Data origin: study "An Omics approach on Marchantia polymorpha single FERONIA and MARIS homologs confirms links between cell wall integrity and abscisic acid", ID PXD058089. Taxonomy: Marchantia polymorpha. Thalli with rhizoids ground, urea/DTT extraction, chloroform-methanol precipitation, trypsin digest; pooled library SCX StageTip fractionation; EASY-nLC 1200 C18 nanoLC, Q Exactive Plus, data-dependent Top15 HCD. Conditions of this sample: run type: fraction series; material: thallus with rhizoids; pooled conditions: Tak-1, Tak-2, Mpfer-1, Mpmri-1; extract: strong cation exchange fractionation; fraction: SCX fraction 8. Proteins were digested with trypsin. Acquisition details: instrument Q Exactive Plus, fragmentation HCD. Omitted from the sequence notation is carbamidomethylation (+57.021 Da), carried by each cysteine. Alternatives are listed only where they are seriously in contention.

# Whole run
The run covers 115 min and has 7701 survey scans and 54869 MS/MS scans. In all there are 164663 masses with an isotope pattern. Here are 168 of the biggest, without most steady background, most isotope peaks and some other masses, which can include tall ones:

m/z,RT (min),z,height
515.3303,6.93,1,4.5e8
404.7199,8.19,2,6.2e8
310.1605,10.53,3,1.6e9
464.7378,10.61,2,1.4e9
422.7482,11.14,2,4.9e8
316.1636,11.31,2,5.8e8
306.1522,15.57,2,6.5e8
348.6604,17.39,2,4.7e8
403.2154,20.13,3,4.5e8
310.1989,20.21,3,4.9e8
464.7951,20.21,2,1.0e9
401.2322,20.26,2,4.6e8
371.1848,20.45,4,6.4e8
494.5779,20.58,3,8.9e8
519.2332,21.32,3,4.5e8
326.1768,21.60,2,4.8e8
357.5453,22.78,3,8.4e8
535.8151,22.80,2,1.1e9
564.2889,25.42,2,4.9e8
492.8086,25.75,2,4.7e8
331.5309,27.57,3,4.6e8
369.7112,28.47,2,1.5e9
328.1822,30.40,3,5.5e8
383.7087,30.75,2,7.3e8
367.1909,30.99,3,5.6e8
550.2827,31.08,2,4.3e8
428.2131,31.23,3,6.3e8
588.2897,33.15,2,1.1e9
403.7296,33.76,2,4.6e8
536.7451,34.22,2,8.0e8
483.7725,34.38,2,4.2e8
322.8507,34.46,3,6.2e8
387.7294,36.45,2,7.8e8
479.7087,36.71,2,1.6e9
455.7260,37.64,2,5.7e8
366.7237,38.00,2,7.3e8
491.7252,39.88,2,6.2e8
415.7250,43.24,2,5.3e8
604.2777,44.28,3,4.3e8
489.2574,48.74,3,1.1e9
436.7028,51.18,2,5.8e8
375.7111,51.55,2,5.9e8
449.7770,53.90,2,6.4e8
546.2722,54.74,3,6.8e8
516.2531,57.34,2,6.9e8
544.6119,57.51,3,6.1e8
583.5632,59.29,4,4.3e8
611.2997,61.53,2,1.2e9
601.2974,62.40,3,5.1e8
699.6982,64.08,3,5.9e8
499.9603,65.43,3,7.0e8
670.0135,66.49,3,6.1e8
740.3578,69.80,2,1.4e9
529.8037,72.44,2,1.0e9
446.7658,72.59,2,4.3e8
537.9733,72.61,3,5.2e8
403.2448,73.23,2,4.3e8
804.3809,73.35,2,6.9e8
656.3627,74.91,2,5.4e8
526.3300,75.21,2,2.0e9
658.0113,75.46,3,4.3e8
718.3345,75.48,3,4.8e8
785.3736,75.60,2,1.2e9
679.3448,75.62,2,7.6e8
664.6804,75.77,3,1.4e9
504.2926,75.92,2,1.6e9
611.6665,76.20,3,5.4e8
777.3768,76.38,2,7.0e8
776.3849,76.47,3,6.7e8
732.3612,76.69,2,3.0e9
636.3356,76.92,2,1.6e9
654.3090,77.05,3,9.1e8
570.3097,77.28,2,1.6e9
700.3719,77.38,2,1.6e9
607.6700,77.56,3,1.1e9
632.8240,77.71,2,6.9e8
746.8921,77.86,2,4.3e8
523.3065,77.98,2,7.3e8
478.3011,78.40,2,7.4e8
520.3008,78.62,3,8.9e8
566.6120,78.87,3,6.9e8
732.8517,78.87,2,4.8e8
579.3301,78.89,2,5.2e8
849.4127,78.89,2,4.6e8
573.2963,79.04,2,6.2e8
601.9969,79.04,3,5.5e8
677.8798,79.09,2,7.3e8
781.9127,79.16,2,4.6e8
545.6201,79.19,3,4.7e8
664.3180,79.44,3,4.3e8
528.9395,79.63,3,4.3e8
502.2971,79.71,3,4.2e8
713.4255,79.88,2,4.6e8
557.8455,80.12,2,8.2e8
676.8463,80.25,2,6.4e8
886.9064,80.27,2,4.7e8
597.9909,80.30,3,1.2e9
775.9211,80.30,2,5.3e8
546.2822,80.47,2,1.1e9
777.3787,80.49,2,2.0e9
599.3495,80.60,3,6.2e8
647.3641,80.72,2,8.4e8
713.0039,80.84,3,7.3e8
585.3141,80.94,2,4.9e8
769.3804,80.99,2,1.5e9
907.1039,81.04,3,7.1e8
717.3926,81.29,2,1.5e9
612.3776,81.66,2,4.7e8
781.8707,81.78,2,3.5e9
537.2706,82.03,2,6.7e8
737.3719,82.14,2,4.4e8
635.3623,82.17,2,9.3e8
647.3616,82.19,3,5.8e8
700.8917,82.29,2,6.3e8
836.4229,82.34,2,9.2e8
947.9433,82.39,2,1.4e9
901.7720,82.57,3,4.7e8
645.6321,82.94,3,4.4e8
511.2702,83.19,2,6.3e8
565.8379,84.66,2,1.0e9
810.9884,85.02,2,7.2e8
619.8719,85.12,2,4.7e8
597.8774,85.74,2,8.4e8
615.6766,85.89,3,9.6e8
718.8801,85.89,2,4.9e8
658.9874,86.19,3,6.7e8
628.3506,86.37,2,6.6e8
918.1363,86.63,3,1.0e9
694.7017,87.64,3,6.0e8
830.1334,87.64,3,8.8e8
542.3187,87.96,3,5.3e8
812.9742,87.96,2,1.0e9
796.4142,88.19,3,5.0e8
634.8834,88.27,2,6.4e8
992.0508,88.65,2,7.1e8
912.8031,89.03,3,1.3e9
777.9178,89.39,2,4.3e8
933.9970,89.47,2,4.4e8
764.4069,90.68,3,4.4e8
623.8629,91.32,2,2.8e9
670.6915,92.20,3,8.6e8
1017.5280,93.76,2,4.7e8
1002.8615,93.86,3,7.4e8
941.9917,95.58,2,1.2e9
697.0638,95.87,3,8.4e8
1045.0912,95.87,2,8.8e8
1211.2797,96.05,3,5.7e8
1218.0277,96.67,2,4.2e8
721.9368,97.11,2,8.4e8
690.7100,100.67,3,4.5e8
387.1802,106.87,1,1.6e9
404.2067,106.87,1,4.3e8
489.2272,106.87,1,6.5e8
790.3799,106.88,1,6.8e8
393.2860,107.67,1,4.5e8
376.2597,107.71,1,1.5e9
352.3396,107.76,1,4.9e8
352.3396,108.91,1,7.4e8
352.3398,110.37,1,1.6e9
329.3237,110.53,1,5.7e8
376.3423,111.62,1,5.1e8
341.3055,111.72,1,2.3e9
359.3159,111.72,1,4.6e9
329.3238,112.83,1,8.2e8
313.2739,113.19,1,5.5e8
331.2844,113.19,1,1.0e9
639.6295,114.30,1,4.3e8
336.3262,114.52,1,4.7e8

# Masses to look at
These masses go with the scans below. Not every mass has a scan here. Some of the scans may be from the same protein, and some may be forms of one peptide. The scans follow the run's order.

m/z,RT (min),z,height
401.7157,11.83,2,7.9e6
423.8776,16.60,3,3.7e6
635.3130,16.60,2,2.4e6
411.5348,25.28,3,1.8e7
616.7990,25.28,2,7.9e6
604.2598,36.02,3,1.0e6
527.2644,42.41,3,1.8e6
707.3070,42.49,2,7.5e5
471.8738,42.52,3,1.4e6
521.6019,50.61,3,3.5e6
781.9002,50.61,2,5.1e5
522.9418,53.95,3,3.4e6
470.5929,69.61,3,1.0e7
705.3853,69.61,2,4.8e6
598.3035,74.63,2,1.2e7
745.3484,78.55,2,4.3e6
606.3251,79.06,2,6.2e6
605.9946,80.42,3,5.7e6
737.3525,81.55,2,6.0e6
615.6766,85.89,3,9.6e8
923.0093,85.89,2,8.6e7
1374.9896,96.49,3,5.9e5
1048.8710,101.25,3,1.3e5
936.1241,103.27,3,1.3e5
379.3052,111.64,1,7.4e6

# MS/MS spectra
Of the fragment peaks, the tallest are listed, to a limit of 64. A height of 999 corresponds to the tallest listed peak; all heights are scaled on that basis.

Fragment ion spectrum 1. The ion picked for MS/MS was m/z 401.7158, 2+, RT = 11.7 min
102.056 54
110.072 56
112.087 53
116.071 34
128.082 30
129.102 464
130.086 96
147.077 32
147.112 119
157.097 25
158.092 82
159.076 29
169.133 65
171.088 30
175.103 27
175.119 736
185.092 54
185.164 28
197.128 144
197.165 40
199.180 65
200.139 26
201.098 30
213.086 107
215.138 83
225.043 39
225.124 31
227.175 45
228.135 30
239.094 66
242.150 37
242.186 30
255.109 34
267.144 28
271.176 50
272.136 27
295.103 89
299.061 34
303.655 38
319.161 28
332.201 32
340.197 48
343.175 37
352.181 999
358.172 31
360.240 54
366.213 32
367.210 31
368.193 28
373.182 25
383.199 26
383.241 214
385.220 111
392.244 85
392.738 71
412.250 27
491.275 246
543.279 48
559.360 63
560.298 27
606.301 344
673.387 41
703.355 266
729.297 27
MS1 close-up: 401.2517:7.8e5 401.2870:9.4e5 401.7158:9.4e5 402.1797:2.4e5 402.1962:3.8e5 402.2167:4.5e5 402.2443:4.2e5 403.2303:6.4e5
Peak annotations: 352.18 y6++ | 175.12 y1 | 606.30 y5 | 703.36 y6 | 491.28 y4 | 197.13 b2 | 213.09 int PD | 158.09 y1-NH3 | 169.13 a2 | 185.09 int PD-CO | 112.09 immonium R-NH3 | 303.66 y5++ | 343.18 y6-H2O++
Suggested sequence: VPDMGKR (moderate)
Protein: plastoquinol--plastocyanin reductase (MARPO_0015s0074, A0A2R6XGM8), if the peptide is right

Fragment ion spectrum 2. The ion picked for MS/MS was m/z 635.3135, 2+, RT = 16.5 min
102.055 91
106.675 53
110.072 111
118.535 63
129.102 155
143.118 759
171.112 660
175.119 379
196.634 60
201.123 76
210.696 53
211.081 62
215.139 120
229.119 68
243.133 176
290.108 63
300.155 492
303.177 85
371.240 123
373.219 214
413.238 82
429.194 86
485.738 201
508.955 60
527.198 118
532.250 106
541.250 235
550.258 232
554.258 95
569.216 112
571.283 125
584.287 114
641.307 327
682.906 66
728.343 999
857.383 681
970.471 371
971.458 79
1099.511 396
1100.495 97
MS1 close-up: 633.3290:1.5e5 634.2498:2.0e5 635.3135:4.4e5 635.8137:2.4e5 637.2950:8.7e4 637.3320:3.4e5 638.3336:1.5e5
Peak annotations: 728.34 y7 | 143.12 a2 | 857.38 y8 | 171.11 b2 | 300.16 b3 | 1099.51 y10 | 175.12 y1 | 970.47 y9 | 641.31 y6 | 541.25 y10-H2O++ | 550.26 y10++ | 485.74 y9++ | 243.13 int EL | 215.14 int EL-CO | 584.29 y5 | 110.07 immonium H | 102.06 immonium E | 429.19 y8++ | 303.18 y2 | 413.24 b4 | 201.12 int VE-CO | 229.12 int VE
Suggested sequence: AVELESGSGHQR (very high)
Protein: Nuclear pore complex protein (AXG93_4620s1100, A0A176VZE8)

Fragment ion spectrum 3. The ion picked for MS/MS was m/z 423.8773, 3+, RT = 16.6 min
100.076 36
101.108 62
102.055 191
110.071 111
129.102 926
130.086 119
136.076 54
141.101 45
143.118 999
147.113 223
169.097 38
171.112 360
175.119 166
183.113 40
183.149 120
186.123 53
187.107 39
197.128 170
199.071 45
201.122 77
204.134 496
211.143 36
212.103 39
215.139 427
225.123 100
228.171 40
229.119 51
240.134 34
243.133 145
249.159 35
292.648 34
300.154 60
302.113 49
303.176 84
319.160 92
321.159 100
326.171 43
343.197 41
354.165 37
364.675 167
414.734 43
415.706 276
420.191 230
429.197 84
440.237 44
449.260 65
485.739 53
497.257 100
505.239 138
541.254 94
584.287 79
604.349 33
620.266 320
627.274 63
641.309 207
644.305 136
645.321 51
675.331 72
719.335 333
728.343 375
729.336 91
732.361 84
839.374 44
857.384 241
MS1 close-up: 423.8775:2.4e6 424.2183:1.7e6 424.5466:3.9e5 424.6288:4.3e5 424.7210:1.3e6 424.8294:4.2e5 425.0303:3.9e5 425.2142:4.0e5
The same neutral mass as scan 2, in a different charge state and at about the same time. Recurring here: scan 2's y1, y2, y5, y6, y7, y8, y8++ and y9++.
Peak annotations: 143.12 a2 | 728.34 y7 | 171.11 b2 | 857.38 y8 | 420.19 y8-H2O++ | 641.31 y6 | 102.06 immonium E | 364.68 y7++ | 175.12 y1 | 110.07 immonium H | 321.16 y6++ | 497.26 y4 | 541.25 y10-H2O++ | 429.20 y8++ | 303.18 y2 | 584.29 y5 | 300.15 b3 | 485.74 y9++ | 839.37 y8-H2O | 440.24 y3 | 292.65 y5++
Suggested sequence: AVELESGSGHQR (very high)
Protein: Nuclear pore complex protein (AXG93_4620s1100, A0A176VZE8)

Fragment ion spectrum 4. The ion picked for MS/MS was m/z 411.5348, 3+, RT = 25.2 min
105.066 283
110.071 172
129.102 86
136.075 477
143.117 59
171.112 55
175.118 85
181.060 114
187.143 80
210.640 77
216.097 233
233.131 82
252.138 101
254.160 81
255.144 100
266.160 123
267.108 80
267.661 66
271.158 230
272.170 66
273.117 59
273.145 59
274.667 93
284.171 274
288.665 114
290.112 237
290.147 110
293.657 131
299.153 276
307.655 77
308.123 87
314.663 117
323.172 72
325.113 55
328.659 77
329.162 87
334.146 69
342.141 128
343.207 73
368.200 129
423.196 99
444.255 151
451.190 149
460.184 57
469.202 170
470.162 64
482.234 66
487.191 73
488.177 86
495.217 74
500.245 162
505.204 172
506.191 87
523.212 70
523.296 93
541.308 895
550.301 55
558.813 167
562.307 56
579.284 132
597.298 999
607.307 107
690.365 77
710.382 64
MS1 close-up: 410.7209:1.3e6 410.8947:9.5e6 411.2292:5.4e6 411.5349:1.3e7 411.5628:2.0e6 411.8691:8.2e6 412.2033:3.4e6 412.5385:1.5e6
Peak annotations: 597.30 y5 | 136.08 immonium Y | 299.15 y5++ | 284.17 y2 | 290.11 int GSY-H2O | 216.10 b2 | 110.07 immonium H | 505.20 b5-H2O | 500.25 y4 | 451.19 int PSEH | 579.28 y5-H2O | 342.14 b4-H2O | 266.16 y2-H2O | 290.15 y5-H2O++ | 506.19 b5-NH3 | 308.12 int GSY | 129.10 y1-H2O | 495.22 a5 | 523.21 b5 | 482.23 y4-H2O | 710.38 y6 | 273.12 b3
Suggested sequence: SQGSYIPSEHK (very high)
Protein: Ribosomal protein L13 (AXG93_2834s1080, A0A176WFI2)

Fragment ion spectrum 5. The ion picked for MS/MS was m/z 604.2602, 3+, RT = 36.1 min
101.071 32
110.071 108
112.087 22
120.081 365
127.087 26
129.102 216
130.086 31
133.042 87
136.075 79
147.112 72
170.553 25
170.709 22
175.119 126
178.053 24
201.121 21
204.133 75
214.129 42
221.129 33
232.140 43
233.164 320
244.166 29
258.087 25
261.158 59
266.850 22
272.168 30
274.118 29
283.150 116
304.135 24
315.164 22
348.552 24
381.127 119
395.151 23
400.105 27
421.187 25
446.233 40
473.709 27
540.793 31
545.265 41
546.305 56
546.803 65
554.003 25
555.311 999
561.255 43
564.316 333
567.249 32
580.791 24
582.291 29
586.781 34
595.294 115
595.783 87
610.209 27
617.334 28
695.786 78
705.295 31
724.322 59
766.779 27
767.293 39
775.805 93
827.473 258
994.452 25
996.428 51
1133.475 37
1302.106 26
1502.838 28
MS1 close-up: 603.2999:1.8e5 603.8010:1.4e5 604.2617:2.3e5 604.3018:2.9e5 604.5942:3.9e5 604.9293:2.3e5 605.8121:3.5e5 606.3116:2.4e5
Peak annotations: 120.08 immonium F | 233.16 a2 | 129.10 y1-H2O | 110.07 immonium H | 775.81 y13++ | 133.04 immonium C(cam) | 136.08 immonium Y | 695.79 y12++ | 204.13 y2 | 147.11 y1 | 724.32 y6 | 261.16 b2 | 996.43 y9 | 561.26 y5 | 446.23 y4 | 767.29 y13-NH3++ | 1133.48 y10 | 101.07 immonium Q | 567.25 y10++ | 130.09 y1-NH3 | 421.19 b3 | 315.16 y3-NH3
Suggested sequence: FICPCHGSQYN[Deamidated]NQGK (high)
Protein: plastoquinol--plastocyanin reductase (MARPO_0015s0074, A0A2R6XGM8)

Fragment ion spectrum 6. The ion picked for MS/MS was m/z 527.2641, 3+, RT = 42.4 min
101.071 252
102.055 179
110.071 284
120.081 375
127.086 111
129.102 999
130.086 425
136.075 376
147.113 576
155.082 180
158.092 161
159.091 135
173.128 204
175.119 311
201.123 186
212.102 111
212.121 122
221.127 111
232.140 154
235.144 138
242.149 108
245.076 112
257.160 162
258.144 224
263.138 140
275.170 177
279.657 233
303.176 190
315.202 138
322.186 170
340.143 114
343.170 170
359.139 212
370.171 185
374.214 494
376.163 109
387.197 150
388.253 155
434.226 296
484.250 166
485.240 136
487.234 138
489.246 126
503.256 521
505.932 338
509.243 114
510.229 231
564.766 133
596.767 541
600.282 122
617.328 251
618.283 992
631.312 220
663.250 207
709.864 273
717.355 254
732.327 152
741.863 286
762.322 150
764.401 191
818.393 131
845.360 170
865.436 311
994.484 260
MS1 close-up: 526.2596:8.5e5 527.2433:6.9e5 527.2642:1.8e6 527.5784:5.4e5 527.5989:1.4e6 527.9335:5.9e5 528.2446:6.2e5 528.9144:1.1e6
Peak annotations: 129.10 y1-H2O | 147.11 y1 | 596.77 b11++ | 130.09 y1-NH3 | 120.08 immonium F | 505.93 precursor-CH4SO+++ | 865.44 y7 | 741.86 y13++ | 709.86 y13-CH4SO++ | 994.48 y8 | 101.07 immonium Q | 617.33 y5 | 258.14 y2-NH3 | 359.14 b4 | 764.40 y6 | 155.08 b2 | 102.06 immonium E | 275.17 y2 | 257.16 y2-H2O | 388.25 y3 | 487.23 b5 | 212.10 b3 | 127.09 a2
Suggested sequence: PGGM[Oxidation]KVETFNDLQK (very high)
Protein: Ribosomal protein L13 (AXG93_2834s1080, A0A176WFI2)

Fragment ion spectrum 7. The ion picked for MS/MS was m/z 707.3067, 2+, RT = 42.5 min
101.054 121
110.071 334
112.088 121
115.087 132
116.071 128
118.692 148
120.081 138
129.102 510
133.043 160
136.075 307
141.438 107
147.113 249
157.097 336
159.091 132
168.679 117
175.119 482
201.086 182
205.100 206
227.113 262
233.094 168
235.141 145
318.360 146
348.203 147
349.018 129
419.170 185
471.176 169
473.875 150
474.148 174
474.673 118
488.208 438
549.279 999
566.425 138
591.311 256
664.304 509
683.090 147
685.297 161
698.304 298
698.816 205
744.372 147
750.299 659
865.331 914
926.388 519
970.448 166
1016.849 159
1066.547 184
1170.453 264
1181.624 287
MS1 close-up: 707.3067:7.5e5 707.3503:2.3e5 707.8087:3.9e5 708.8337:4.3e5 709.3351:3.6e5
Peak annotations: 549.28 y4 | 865.33 b7 | 750.30 b6 | 926.39 y7 | 664.30 y5 | 175.12 y1 | 488.21 b4 | 698.30 precursor-H2O++ | 1170.45 y9 | 227.11 b2-NH3 | 419.17 y3-NH3 | 471.18 b4-NH3 | 133.04 immonium C(cam) | 120.08 immonium F | 112.09 immonium R-NH3
Suggested sequence: SREDFDDLCTR (high)
Protein: Cysteine protease (AXG93_2423s1350, A0A176VRQ9)

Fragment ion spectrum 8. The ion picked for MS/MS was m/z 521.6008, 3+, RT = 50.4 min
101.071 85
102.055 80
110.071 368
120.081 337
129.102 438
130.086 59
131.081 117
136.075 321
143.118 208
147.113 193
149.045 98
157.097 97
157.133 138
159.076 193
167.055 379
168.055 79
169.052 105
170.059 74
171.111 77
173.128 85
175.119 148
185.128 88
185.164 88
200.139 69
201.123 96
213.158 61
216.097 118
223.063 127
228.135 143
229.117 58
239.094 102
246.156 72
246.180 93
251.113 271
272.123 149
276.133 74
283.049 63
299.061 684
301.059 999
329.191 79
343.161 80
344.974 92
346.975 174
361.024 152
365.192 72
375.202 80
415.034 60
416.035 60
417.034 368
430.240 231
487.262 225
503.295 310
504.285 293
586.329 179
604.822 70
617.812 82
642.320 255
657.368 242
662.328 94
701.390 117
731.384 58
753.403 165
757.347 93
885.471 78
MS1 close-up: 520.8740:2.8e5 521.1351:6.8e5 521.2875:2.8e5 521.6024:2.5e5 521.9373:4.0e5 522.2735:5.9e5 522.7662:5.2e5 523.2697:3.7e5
Peak annotations: 110.07 immonium H | 642.32 y6 | 430.24 y4 | 159.08 b2 | 175.12 y1 | 216.10 b3 | 131.08 a2 | 757.35 y7 | 101.07 immonium Q | 617.81 y11++
Suggested sequence: TGGIVQHLDPDAPSR (very high)
Protein: Nuclear pore complex protein (AXG93_4620s1100, A0A176VZE8)

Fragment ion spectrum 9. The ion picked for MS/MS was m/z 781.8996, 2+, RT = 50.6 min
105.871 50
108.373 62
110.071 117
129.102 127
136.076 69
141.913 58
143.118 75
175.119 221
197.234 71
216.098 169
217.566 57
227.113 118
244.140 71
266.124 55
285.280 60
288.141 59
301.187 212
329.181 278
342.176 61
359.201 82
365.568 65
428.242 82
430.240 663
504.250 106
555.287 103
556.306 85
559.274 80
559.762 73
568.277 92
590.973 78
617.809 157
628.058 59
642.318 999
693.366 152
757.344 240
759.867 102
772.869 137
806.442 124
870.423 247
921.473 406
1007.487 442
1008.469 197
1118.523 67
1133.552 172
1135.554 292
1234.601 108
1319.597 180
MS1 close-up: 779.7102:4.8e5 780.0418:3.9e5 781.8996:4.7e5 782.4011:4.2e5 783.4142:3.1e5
Same neutral mass as scan 8, in a different charge state and at about the same time. The peaks in common include scan 8's b3, y1, y4, y6, y7 and y11++.
Peak annotations: 642.32 y6 | 430.24 y4 | 1007.49 y9 | 921.47 b9 | 1135.55 y10 | 329.18 b4 | 870.42 y8 | 757.34 y7 | 175.12 y1 | 301.19 a4 | 1133.55 b11 | 216.10 b3 | 617.81 y11++ | 693.37 b7 | 806.44 b8 | 110.07 immonium H | 1234.60 y11 | 504.25 y9++ | 568.28 y10++ | 556.31 b6 | 428.24 b5 | 359.20 y3 | 559.27 y10-H2O++ | 559.76 y10-NH3++ | 244.14 y2-H2O | 1118.52 y10-NH3 | 342.18 y3-NH3 | 266.12 int QH
Suggested sequence: TGGIVQHLDPDAPSR (very high)
Protein: Nuclear pore complex protein (AXG93_4620s1100, A0A176VZE8)

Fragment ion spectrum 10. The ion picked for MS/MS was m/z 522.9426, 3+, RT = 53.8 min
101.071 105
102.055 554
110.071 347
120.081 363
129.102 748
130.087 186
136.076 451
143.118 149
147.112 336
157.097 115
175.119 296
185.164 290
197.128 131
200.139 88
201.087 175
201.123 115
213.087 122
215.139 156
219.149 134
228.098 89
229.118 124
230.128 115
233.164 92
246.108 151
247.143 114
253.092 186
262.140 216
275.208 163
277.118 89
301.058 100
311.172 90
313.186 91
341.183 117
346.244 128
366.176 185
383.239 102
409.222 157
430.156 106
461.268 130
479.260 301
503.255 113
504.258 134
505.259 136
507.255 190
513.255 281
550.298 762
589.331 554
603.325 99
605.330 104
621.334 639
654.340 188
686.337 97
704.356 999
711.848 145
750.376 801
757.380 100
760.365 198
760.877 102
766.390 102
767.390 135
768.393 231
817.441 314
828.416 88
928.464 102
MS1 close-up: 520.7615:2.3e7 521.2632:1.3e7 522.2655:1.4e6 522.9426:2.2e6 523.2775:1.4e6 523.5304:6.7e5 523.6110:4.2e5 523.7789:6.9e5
Peak annotations: 704.36 y7 | 750.38 b7 | 550.30 b5 | 129.10 y1-H2O | 621.33 b6 | 102.06 immonium E | 589.33 y6 | 110.07 immonium H | 147.11 y1 | 817.44 y8 | 479.26 b4 | 130.09 y1-NH3 | 253.09 b2 | 366.18 b3 | 201.09 int AE | 275.21 y2 | 409.22 y8++ | 461.27 y4 | 346.24 y3 | 229.12 int DL | 201.12 int DL-CO | 928.46 y9-H2O | 603.33 b6-H2O | 686.34 y7-H2O | 311.17 b6++ | 200.14 int AK
Suggested sequence: HDLLAAELDGADAKK (very high)
Protein: BZIP domain-containing protein (AXG93_1154s1200, A0A176WTN6)

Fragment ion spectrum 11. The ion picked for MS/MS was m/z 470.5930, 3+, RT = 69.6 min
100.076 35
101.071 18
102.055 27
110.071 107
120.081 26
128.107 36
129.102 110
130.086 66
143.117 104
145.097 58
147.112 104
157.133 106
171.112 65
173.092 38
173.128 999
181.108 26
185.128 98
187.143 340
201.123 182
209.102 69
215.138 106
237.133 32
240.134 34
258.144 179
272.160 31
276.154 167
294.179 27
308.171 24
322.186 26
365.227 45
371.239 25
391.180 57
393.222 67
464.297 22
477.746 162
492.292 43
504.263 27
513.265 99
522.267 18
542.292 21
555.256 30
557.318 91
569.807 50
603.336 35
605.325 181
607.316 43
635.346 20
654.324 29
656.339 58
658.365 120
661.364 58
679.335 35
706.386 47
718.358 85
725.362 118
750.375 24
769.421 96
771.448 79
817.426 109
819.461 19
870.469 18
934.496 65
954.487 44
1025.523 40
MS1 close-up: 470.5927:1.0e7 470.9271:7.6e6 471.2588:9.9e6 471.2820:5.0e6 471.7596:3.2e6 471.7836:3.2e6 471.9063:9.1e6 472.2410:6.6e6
Peak annotations: 173.13 a2 | 201.12 b2 | 605.33 y11++ | 258.14 y2-H2O | 276.15 y2 | 477.75 y8++ | 129.10 y1-H2O | 817.43 y7 | 110.07 immonium H | 157.13 int LA-CO | 147.11 y1 | 513.27 y9++ | 185.13 int LA | 718.36 y6 | 209.10 int AH | 393.22 int ALAH | 130.09 y1-NH3 | 391.18 y3 | 569.81 y10++ | 954.49 y8 | 1025.52 y9 | 603.34 y5 | 237.13 int HV | 272.16 b3 | 102.06 immonium E | 504.26 y4 | 322.19 int LAH | 181.11 int AH-CO | 308.17 int AHV
Suggested sequence: SLALAHVDVIDEK (very high)
Protein: plastoquinol--plastocyanin reductase (MARPO_0015s0074, A0A2R6XGM8)

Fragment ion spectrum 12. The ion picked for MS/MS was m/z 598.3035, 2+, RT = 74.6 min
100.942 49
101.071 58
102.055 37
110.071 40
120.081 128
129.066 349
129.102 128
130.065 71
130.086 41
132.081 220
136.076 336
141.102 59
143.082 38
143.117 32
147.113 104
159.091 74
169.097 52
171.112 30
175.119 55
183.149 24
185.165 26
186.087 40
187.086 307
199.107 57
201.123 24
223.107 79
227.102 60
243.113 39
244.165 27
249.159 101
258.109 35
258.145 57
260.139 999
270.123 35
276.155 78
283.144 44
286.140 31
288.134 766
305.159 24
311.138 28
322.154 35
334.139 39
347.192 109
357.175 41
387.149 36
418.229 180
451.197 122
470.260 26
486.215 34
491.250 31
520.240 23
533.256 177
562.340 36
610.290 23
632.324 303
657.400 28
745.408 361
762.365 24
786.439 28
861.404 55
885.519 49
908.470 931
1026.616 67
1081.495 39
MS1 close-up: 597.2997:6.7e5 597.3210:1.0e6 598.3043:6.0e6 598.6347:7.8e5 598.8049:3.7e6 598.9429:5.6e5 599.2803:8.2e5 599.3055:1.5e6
Peak annotations: 260.14 a2 | 908.47 y8 | 288.13 b2 | 745.41 y7 | 136.08 immonium Y | 632.32 y6 | 418.23 y4 | 533.26 y5 | 129.10 y1-H2O | 451.20 b3 | 347.19 y3 | 147.11 y1 | 276.16 y2 | 159.09 immonium W | 258.15 y2-H2O | 130.09 y1-NH3 | 357.18 int VDAA | 143.08 int AA | 102.06 immonium E | 387.15 int DAAE | 258.11 int DAA | 270.12 b2-H2O | 286.14 int VDA | 491.25 int YIVD
Suggested sequence: TWYIVDAAEK (very high)
Protein: Ribosomal protein L13 (AXG93_2834s1080, A0A176WFI2)

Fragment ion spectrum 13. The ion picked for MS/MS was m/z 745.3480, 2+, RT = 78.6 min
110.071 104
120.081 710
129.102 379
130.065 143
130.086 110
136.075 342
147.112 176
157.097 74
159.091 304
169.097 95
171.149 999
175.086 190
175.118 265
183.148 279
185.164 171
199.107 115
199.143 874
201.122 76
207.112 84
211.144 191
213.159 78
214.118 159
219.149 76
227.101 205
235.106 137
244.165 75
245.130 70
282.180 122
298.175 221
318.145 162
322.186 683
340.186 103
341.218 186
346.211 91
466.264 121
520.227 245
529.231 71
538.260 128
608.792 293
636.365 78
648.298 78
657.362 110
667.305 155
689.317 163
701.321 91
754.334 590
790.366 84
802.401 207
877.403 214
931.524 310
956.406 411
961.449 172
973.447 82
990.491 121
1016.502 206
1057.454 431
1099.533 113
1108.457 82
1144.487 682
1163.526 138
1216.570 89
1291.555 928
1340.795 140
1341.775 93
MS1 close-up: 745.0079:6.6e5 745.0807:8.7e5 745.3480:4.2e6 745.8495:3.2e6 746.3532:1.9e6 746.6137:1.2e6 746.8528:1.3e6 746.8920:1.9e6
Peak annotations: 171.15 a2 | 1291.56 y10 | 199.14 b2 | 120.08 immonium F | 322.19 y2 | 1144.49 y9 | 754.33 y6 | 1057.45 y8 | 956.41 y7 | 159.09 immonium W | 175.12 y1 | 520.23 y8-H2O++ | 667.31 y5 | 235.11 int FS | 538.26 y4 | 346.21 b3 | 207.11 int FS-CO | 529.23 y8++
Suggested sequence: VVFSTW[Oxidation]SETDFR (high)
Protein: plastoquinol--plastocyanin reductase (MARPO_0015s0074, A0A2R6XGM8)

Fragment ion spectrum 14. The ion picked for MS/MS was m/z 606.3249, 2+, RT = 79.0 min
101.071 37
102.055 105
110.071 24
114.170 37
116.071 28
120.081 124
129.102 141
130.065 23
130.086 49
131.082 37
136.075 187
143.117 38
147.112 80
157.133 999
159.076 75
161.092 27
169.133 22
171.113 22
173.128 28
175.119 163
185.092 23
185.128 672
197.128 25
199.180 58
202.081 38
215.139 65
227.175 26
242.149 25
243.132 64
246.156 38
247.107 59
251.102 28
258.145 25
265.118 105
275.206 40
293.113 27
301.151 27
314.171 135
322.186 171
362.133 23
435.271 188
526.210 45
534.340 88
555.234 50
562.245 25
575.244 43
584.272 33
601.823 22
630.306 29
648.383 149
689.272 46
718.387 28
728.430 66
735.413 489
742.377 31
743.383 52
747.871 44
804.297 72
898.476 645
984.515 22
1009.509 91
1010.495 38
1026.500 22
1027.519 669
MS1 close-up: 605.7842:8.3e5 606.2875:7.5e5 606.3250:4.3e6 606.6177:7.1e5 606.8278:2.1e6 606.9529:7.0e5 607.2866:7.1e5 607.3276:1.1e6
Peak annotations: 157.13 a2 | 185.13 b2 | 1027.52 y8 | 898.48 y7 | 735.41 y6 | 435.27 y3 | 136.08 immonium Y | 322.19 y2 | 175.12 y1 | 648.38 y5 | 314.17 b3 | 120.08 immonium F | 102.06 immonium E | 265.12 int EY-CO | 1009.51 y8-H2O | 534.34 y4 | 215.14 int LE-CO | 243.13 int LE | 1010.50 y8-NH3 | 202.08 int SN | 251.10 int YS | 718.39 y6-NH3 | 293.11 int EY | 301.15 int SNV
Suggested sequence: ALEYSNVLFR (very high)
Protein: Nuclear pore complex protein (AXG93_4620s1100, A0A176VZE8)

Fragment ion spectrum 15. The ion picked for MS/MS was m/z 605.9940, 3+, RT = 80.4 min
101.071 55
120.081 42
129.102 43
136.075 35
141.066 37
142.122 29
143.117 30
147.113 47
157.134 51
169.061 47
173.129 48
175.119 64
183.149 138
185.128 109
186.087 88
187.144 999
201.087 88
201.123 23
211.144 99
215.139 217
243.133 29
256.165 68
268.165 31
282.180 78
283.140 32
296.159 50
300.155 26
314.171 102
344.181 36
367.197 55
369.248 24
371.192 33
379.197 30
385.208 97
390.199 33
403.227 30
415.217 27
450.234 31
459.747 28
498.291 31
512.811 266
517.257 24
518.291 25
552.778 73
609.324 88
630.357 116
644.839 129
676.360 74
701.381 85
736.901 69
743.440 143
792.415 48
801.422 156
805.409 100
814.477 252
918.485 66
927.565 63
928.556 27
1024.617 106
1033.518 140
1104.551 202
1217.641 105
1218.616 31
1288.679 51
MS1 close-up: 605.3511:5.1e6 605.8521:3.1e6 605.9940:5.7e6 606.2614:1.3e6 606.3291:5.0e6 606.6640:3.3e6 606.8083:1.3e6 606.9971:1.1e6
Peak annotations: 187.14 a2 | 215.14 b2 | 1104.55 y10 | 801.42 y15++ | 1033.52 y9 | 644.84 y12++ | 185.13 int AL | 1217.64 y11 | 314.17 int IEA | 805.41 y7 | 385.21 int EALA | 201.09 int EA | 609.32 y11++ | 701.38 y13++ | 676.36 y6 | 552.78 y10++ | 736.90 y14++ | 256.17 int ALA | 918.49 y8 | 1288.68 y12 | 157.13 int AL-CO | 296.16 int IEA-H2O | 792.42 y15-H2O++ | 147.11 y1 | 129.10 y1-H2O | 344.18 b3 | 371.19 int ALAD | 390.20 y3 | 243.13 int IE | 459.75 y8++ | 415.22 b4 | 300.16 int LAD | 518.29 y4 | 369.25 int ALAL | 517.26 y9++
Suggested sequence: TIEALALADIEASKNEK (very high)
Protein: Cysteine protease (AXG93_2423s1350, A0A176VRQ9)
Further peaks fit a co-eluting peptide: ANPLAINLIDR [z=2] - 175.12 y1 | 186.09 b2 | 283.14 b3 | 403.23 y3 | 630.36 y5 | 743.44 y6 | 814.48 y7 | 927.57 y8 | 1024.62 y9

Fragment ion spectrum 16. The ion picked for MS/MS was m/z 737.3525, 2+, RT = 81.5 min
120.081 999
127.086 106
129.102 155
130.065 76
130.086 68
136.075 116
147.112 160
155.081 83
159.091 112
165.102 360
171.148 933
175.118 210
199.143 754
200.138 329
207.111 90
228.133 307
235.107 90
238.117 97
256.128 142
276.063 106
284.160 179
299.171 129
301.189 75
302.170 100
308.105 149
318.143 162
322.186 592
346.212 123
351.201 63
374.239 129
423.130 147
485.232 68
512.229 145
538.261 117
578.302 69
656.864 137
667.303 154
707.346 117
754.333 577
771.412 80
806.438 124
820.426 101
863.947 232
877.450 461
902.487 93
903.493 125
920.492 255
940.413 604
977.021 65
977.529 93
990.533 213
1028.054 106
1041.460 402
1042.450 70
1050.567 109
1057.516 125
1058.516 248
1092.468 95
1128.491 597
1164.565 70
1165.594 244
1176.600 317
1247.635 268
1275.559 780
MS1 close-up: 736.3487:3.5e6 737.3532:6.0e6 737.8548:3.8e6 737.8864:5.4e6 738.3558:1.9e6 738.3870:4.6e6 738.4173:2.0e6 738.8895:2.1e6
Compared with scan 13, this peptide measures about 15.99 Da lighter. The peaks in common include that scan's b2, b3, y1, y2, y4, y5 and y6. Shifted by that mass: scan 13's y7 to 940.41, y8 to 1041.46, y9 to 1128.49, y10 to 1275.56.
Peak annotations: 120.08 immonium F | 171.15 a2 | 1275.56 y10 | 199.14 b2 | 940.41 y7 | 1128.49 y9 | 322.19 y2 | 754.33 y6 | 1041.46 y8 | 175.12 y1 | 667.30 y5 | 512.23 y8-H2O++ | 346.21 b3 | 538.26 y4 | 159.09 immonium W | 235.11 int FS | 207.11 int FS-CO
Suggested sequence: VVFSTWSETDFR (very high)
Protein: plastoquinol--plastocyanin reductase (MARPO_0015s0074, A0A2R6XGM8)
Further peaks fit a co-eluting peptide: NLAGEIGLEFQQR [z=2] - 228.13 b2 | 299.17 b3 | 485.23 b5 | 578.30 y4 | 707.35 y5 | 820.43 y6 | 877.45 y7 | 990.53 y8 | 1176.60 y10 | 1247.64 y11

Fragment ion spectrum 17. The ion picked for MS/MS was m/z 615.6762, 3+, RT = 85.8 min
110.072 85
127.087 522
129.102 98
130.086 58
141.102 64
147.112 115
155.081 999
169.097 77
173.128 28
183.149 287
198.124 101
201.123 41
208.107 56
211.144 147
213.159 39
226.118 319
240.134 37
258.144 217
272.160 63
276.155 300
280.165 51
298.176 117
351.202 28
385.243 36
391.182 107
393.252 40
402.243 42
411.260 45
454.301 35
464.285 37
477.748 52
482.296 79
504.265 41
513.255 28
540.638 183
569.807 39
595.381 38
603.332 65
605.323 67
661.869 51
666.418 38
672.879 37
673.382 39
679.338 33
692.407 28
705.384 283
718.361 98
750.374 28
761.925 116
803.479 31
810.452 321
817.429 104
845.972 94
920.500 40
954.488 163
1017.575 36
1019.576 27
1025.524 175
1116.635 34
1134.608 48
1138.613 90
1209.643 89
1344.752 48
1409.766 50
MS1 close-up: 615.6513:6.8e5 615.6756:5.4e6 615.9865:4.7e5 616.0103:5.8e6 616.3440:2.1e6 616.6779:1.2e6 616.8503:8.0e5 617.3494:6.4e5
Compared with scan 11, the neutral mass is about 435.25 Da heavier. Shared peaks include scan 11's y5, y6, y7, y8, y8++, y9, y10++ and y11++.
Peak annotations: 155.08 b2 | 127.09 a2 | 810.45 y15++ | 226.12 b3 | 276.16 y2 | 183.15 int PL-CO | 705.38 y13++ | 258.14 y2-H2O | 540.64 y15+++ | 1025.52 y9 | 954.49 y8 | 211.14 int PL | 298.18 int PLS | 761.93 y14++ | 147.11 y1 | 391.18 y3 | 817.43 y7 | 198.12 a3 | 718.36 y6 | 129.10 y1-H2O | 845.97 y16++ | 1138.61 y10 | 1209.64 y11 | 110.07 immonium H | 482.30 int PLSLA | 169.10 int PA | 605.32 y11++ | 603.33 y5 | 141.10 int PA-CO | 272.16 int SLA | 130.09 y1-NH3 | 208.11 b3-H2O | 477.75 y8++ | 661.87 y12++ | 280.17 int PLS-H2O | 1409.77 y13 | 411.26 int PLSL | 504.27 y4 | 201.12 int LS | 569.81 y10++ | 213.16 int VI | 595.38 int PLSLAL | 385.24 int LSLA | 173.13 int LS-CO
Suggested sequence: GPAPLSLALAHVDVIDEK (very high)
Protein: plastoquinol--plastocyanin reductase (MARPO_0015s0074, A0A2R6XGM8)

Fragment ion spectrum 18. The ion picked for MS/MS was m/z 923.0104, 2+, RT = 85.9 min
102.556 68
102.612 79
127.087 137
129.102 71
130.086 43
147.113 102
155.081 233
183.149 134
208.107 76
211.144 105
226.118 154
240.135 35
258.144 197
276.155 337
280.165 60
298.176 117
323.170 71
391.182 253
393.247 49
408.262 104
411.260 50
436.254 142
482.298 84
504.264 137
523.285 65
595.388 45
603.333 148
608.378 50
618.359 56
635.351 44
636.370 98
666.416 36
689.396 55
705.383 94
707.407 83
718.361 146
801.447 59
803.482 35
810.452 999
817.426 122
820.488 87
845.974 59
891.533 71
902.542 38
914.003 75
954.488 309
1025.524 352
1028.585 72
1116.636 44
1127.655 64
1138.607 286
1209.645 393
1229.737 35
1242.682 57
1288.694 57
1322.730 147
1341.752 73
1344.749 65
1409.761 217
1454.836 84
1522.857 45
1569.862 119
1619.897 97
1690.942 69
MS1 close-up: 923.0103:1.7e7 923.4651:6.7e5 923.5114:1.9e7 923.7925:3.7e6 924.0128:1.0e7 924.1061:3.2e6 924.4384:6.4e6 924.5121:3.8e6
The same neutral mass as scan 17, in a different charge state and at about the same time. Recurring here: scan 17's y8, y9, y10, y11, y13, y13++, y15++ and y16++.
Peak annotations: 810.45 y15++ | 1209.65 y11 | 1025.52 y9 | 276.16 y2 | 954.49 y8 | 1138.61 y10 | 391.18 y3 | 155.08 b2 | 1409.76 y13 | 258.14 y2-H2O | 226.12 b3 | 603.33 y5 | 1322.73 y12 | 718.36 y6 | 436.25 b5 | 127.09 a2 | 504.26 y4 | 183.15 int PL-CO | 817.43 y7 | 1569.86 b16 | 298.18 int PLS | 211.14 int PL | 408.26 a5 | 147.11 y1 | 636.37 b7 | 1619.90 y15 | 705.38 y13++ | 820.49 b9 | 1454.84 b15 | 482.30 int PLSLA | 707.41 b8 | 208.11 b3-H2O | 914.00 precursor-H2O++ | 1341.75 b14 | 1028.59 b11 | 323.17 b4 | 891.53 b10 | 129.10 y1-H2O | 1690.94 y16 | 523.29 b6 | 1127.66 b12 | 280.17 int PLS-H2O | 801.45 y15-H2O++ | 845.97 y16++ | 1242.68 b13 | 618.36 b7-H2O | 689.40 b8-H2O | 411.26 int PLSL | 608.38 a7 | 1522.86 y14 | 130.09 y1-NH3
Suggested sequence: GPAPLSLALAHVDVIDEK (very high)
Protein: plastoquinol--plastocyanin reductase (MARPO_0015s0074, A0A2R6XGM8)

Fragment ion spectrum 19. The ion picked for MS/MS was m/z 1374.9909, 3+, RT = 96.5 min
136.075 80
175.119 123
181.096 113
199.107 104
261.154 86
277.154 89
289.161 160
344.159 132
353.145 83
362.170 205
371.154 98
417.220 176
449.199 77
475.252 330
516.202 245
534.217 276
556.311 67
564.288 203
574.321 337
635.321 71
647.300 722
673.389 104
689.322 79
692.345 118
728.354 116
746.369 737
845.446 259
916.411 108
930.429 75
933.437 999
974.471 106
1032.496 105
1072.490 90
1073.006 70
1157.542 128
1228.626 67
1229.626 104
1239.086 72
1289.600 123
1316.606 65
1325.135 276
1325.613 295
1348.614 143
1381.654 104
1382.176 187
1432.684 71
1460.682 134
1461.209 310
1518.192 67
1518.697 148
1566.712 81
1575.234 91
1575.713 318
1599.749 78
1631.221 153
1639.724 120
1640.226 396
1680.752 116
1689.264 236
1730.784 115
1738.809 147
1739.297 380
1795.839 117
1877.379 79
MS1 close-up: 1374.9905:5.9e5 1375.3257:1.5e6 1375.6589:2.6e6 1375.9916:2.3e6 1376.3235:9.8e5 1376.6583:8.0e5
Peak annotations: 933.44 y8 | 746.37 b7 | 647.30 b6 | 1640.23 y30++ isotope | 1739.30 y32++ isotope | 574.32 int PTYLV | 475.25 int PTYL | 534.22 b5 | 1325.14 y24++ | 845.45 b8 | 516.20 b5-H2O | 1689.26 y31++ | 362.17 int PTY | 1631.22 y30-NH3++ | 1518.70 y28++ isotope | 1738.81 y32++ | 1348.61 y12 | 1460.68 y27++ | 344.16 int PTY-H2O | 1157.54 y21++ | 1289.60 y23++ | 1639.72 y30++ | 1680.75 y31-NH3++ | 728.35 b7-H2O | 181.10 int PT-H2O | 916.41 y8-NH3 | 974.47 b9 | 1032.50 y9 | 1381.65 y25++ | 673.39 int PTYLVV | 199.11 int PT | 371.15 b4 | 1575.23 y29++ | 1072.49 y19++ | 277.15 int YL | 261.15 y2 | 353.15 b4-H2O | 1566.71 y29-NH3++ | 136.08 immonium Y | 689.32 y6 | 930.43 y16++ | 1239.09 y22++ | 1518.19 y28++ | 1316.61 y24-NH3++
Suggested sequence: GDPTYLVVENDGTLATYGINAVCTHLGCVVPFNNAENK (very high)
Protein: plastoquinol--plastocyanin reductase (MARPO_0015s0074, A0A2R6XGM8)

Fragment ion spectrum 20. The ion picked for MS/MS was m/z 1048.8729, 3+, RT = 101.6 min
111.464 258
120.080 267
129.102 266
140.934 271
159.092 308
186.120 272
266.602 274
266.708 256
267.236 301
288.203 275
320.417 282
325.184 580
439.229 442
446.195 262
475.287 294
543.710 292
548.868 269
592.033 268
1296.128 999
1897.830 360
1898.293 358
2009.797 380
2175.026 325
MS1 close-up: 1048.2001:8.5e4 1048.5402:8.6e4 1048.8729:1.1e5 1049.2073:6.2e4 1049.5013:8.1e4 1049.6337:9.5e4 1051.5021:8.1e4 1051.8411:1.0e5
Peak annotations: no assignments
Suggested sequence: unknown

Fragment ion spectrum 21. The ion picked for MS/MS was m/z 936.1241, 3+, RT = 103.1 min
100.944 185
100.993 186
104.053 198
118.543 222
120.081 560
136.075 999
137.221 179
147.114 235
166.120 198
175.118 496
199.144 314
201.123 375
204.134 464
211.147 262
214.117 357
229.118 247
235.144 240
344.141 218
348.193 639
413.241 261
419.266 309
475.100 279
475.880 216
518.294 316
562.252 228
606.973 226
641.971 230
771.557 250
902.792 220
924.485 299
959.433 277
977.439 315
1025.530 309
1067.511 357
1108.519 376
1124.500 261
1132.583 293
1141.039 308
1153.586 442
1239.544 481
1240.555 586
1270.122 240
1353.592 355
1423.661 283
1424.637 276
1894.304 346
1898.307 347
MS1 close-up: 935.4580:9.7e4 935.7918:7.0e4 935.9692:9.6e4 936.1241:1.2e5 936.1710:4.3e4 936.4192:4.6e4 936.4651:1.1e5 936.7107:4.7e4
Peak annotations: no assignments
Suggested sequence: not identified

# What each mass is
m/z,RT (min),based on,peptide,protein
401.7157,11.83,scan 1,VPDMGKR (uncertain),"plastoquinol--plastocyanin reductase (A0A2R6XGM8), if the peptide is right"
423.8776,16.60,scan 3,AVELESGSGHQR,Nuclear pore complex protein (A0A176VZE8)
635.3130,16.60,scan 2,AVELESGSGHQR,Nuclear pore complex protein (A0A176VZE8)
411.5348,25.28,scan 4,SQGSYIPSEHK,Ribosomal protein L13 (A0A176WFI2)
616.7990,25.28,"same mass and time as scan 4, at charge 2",SQGSYIPSEHK,Ribosomal protein L13 (A0A176WFI2)
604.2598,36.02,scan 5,FICPCHGSQYN[Deamidated]NQGK,plastoquinol--plastocyanin reductase (A0A2R6XGM8)
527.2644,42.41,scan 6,PGGM[Oxidation]KVETFNDLQK,Ribosomal protein L13 (A0A176WFI2)
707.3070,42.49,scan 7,SREDFDDLCTR,Cysteine protease (A0A176VRQ9)
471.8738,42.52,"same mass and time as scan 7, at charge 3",SREDFDDLCTR,Cysteine protease (A0A176VRQ9)
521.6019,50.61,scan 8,TGGIVQHLDPDAPSR,Nuclear pore complex protein (A0A176VZE8)
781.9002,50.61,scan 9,TGGIVQHLDPDAPSR,Nuclear pore complex protein (A0A176VZE8)
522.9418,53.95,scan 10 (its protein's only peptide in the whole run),HDLLAAELDGADAKK,BZIP domain-containing protein (A0A176WTN6) (rests on one peptide)
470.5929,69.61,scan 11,SLALAHVDVIDEK,plastoquinol--plastocyanin reductase (A0A2R6XGM8)
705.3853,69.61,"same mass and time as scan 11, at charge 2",SLALAHVDVIDEK,plastoquinol--plastocyanin reductase (A0A2R6XGM8)
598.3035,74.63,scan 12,TWYIVDAAEK,Ribosomal protein L13 (A0A176WFI2)
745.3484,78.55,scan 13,VVFSTW[Oxidation]SETDFR,plastoquinol--plastocyanin reductase (A0A2R6XGM8)
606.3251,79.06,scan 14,ALEYSNVLFR,Nuclear pore complex protein (A0A176VZE8)
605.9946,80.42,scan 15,TIEALALADIEASKNEK,Cysteine protease (A0A176VRQ9)
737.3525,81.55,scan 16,VVFSTWSETDFR,plastoquinol--plastocyanin reductase (A0A2R6XGM8)
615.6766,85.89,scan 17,GPAPLSLALAHVDVIDEK,plastoquinol--plastocyanin reductase (A0A2R6XGM8)
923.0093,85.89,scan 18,GPAPLSLALAHVDVIDEK,plastoquinol--plastocyanin reductase (A0A2R6XGM8)
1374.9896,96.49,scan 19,GDPTYLVVENDGTLATYGINAVCTHLGCVVPFNNAENK,plastoquinol--plastocyanin reductase (A0A2R6XGM8)
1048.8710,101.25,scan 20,not assigned,-
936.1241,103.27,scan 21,not assigned,-
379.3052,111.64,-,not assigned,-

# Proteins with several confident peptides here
- Scans 2, 3, 8, 9 and 14: 3 peptides of Nuclear pore complex protein (AXG93_4620s1100, A0A176VZE8). These scans cover residues 343-357, 442-453 and 771-780 of its 1180 residues.
- Scans 4, 6 and 12: 3 peptides of Ribosomal protein L13 (AXG93_2834s1080, A0A176WFI2). These scans cover residues 46-56, 87-96 and 154-167 of its 235 residues.
- Scans 5, 11, 13, 16, 17, 18 and 19: 5 peptides of plastoquinol--plastocyanin reductase (MARPO_0015s0074, A0A2R6XGM8). These scans cover residues 135-187 and 191-220 of its 228 residues. Scan 1 may belong here too.
- Scans 7 and 15: 2 peptides of Cysteine protease (AXG93_2423s1350, A0A176VRQ9). These scans cover residues 220-236 and 387-397 of its 459 residues.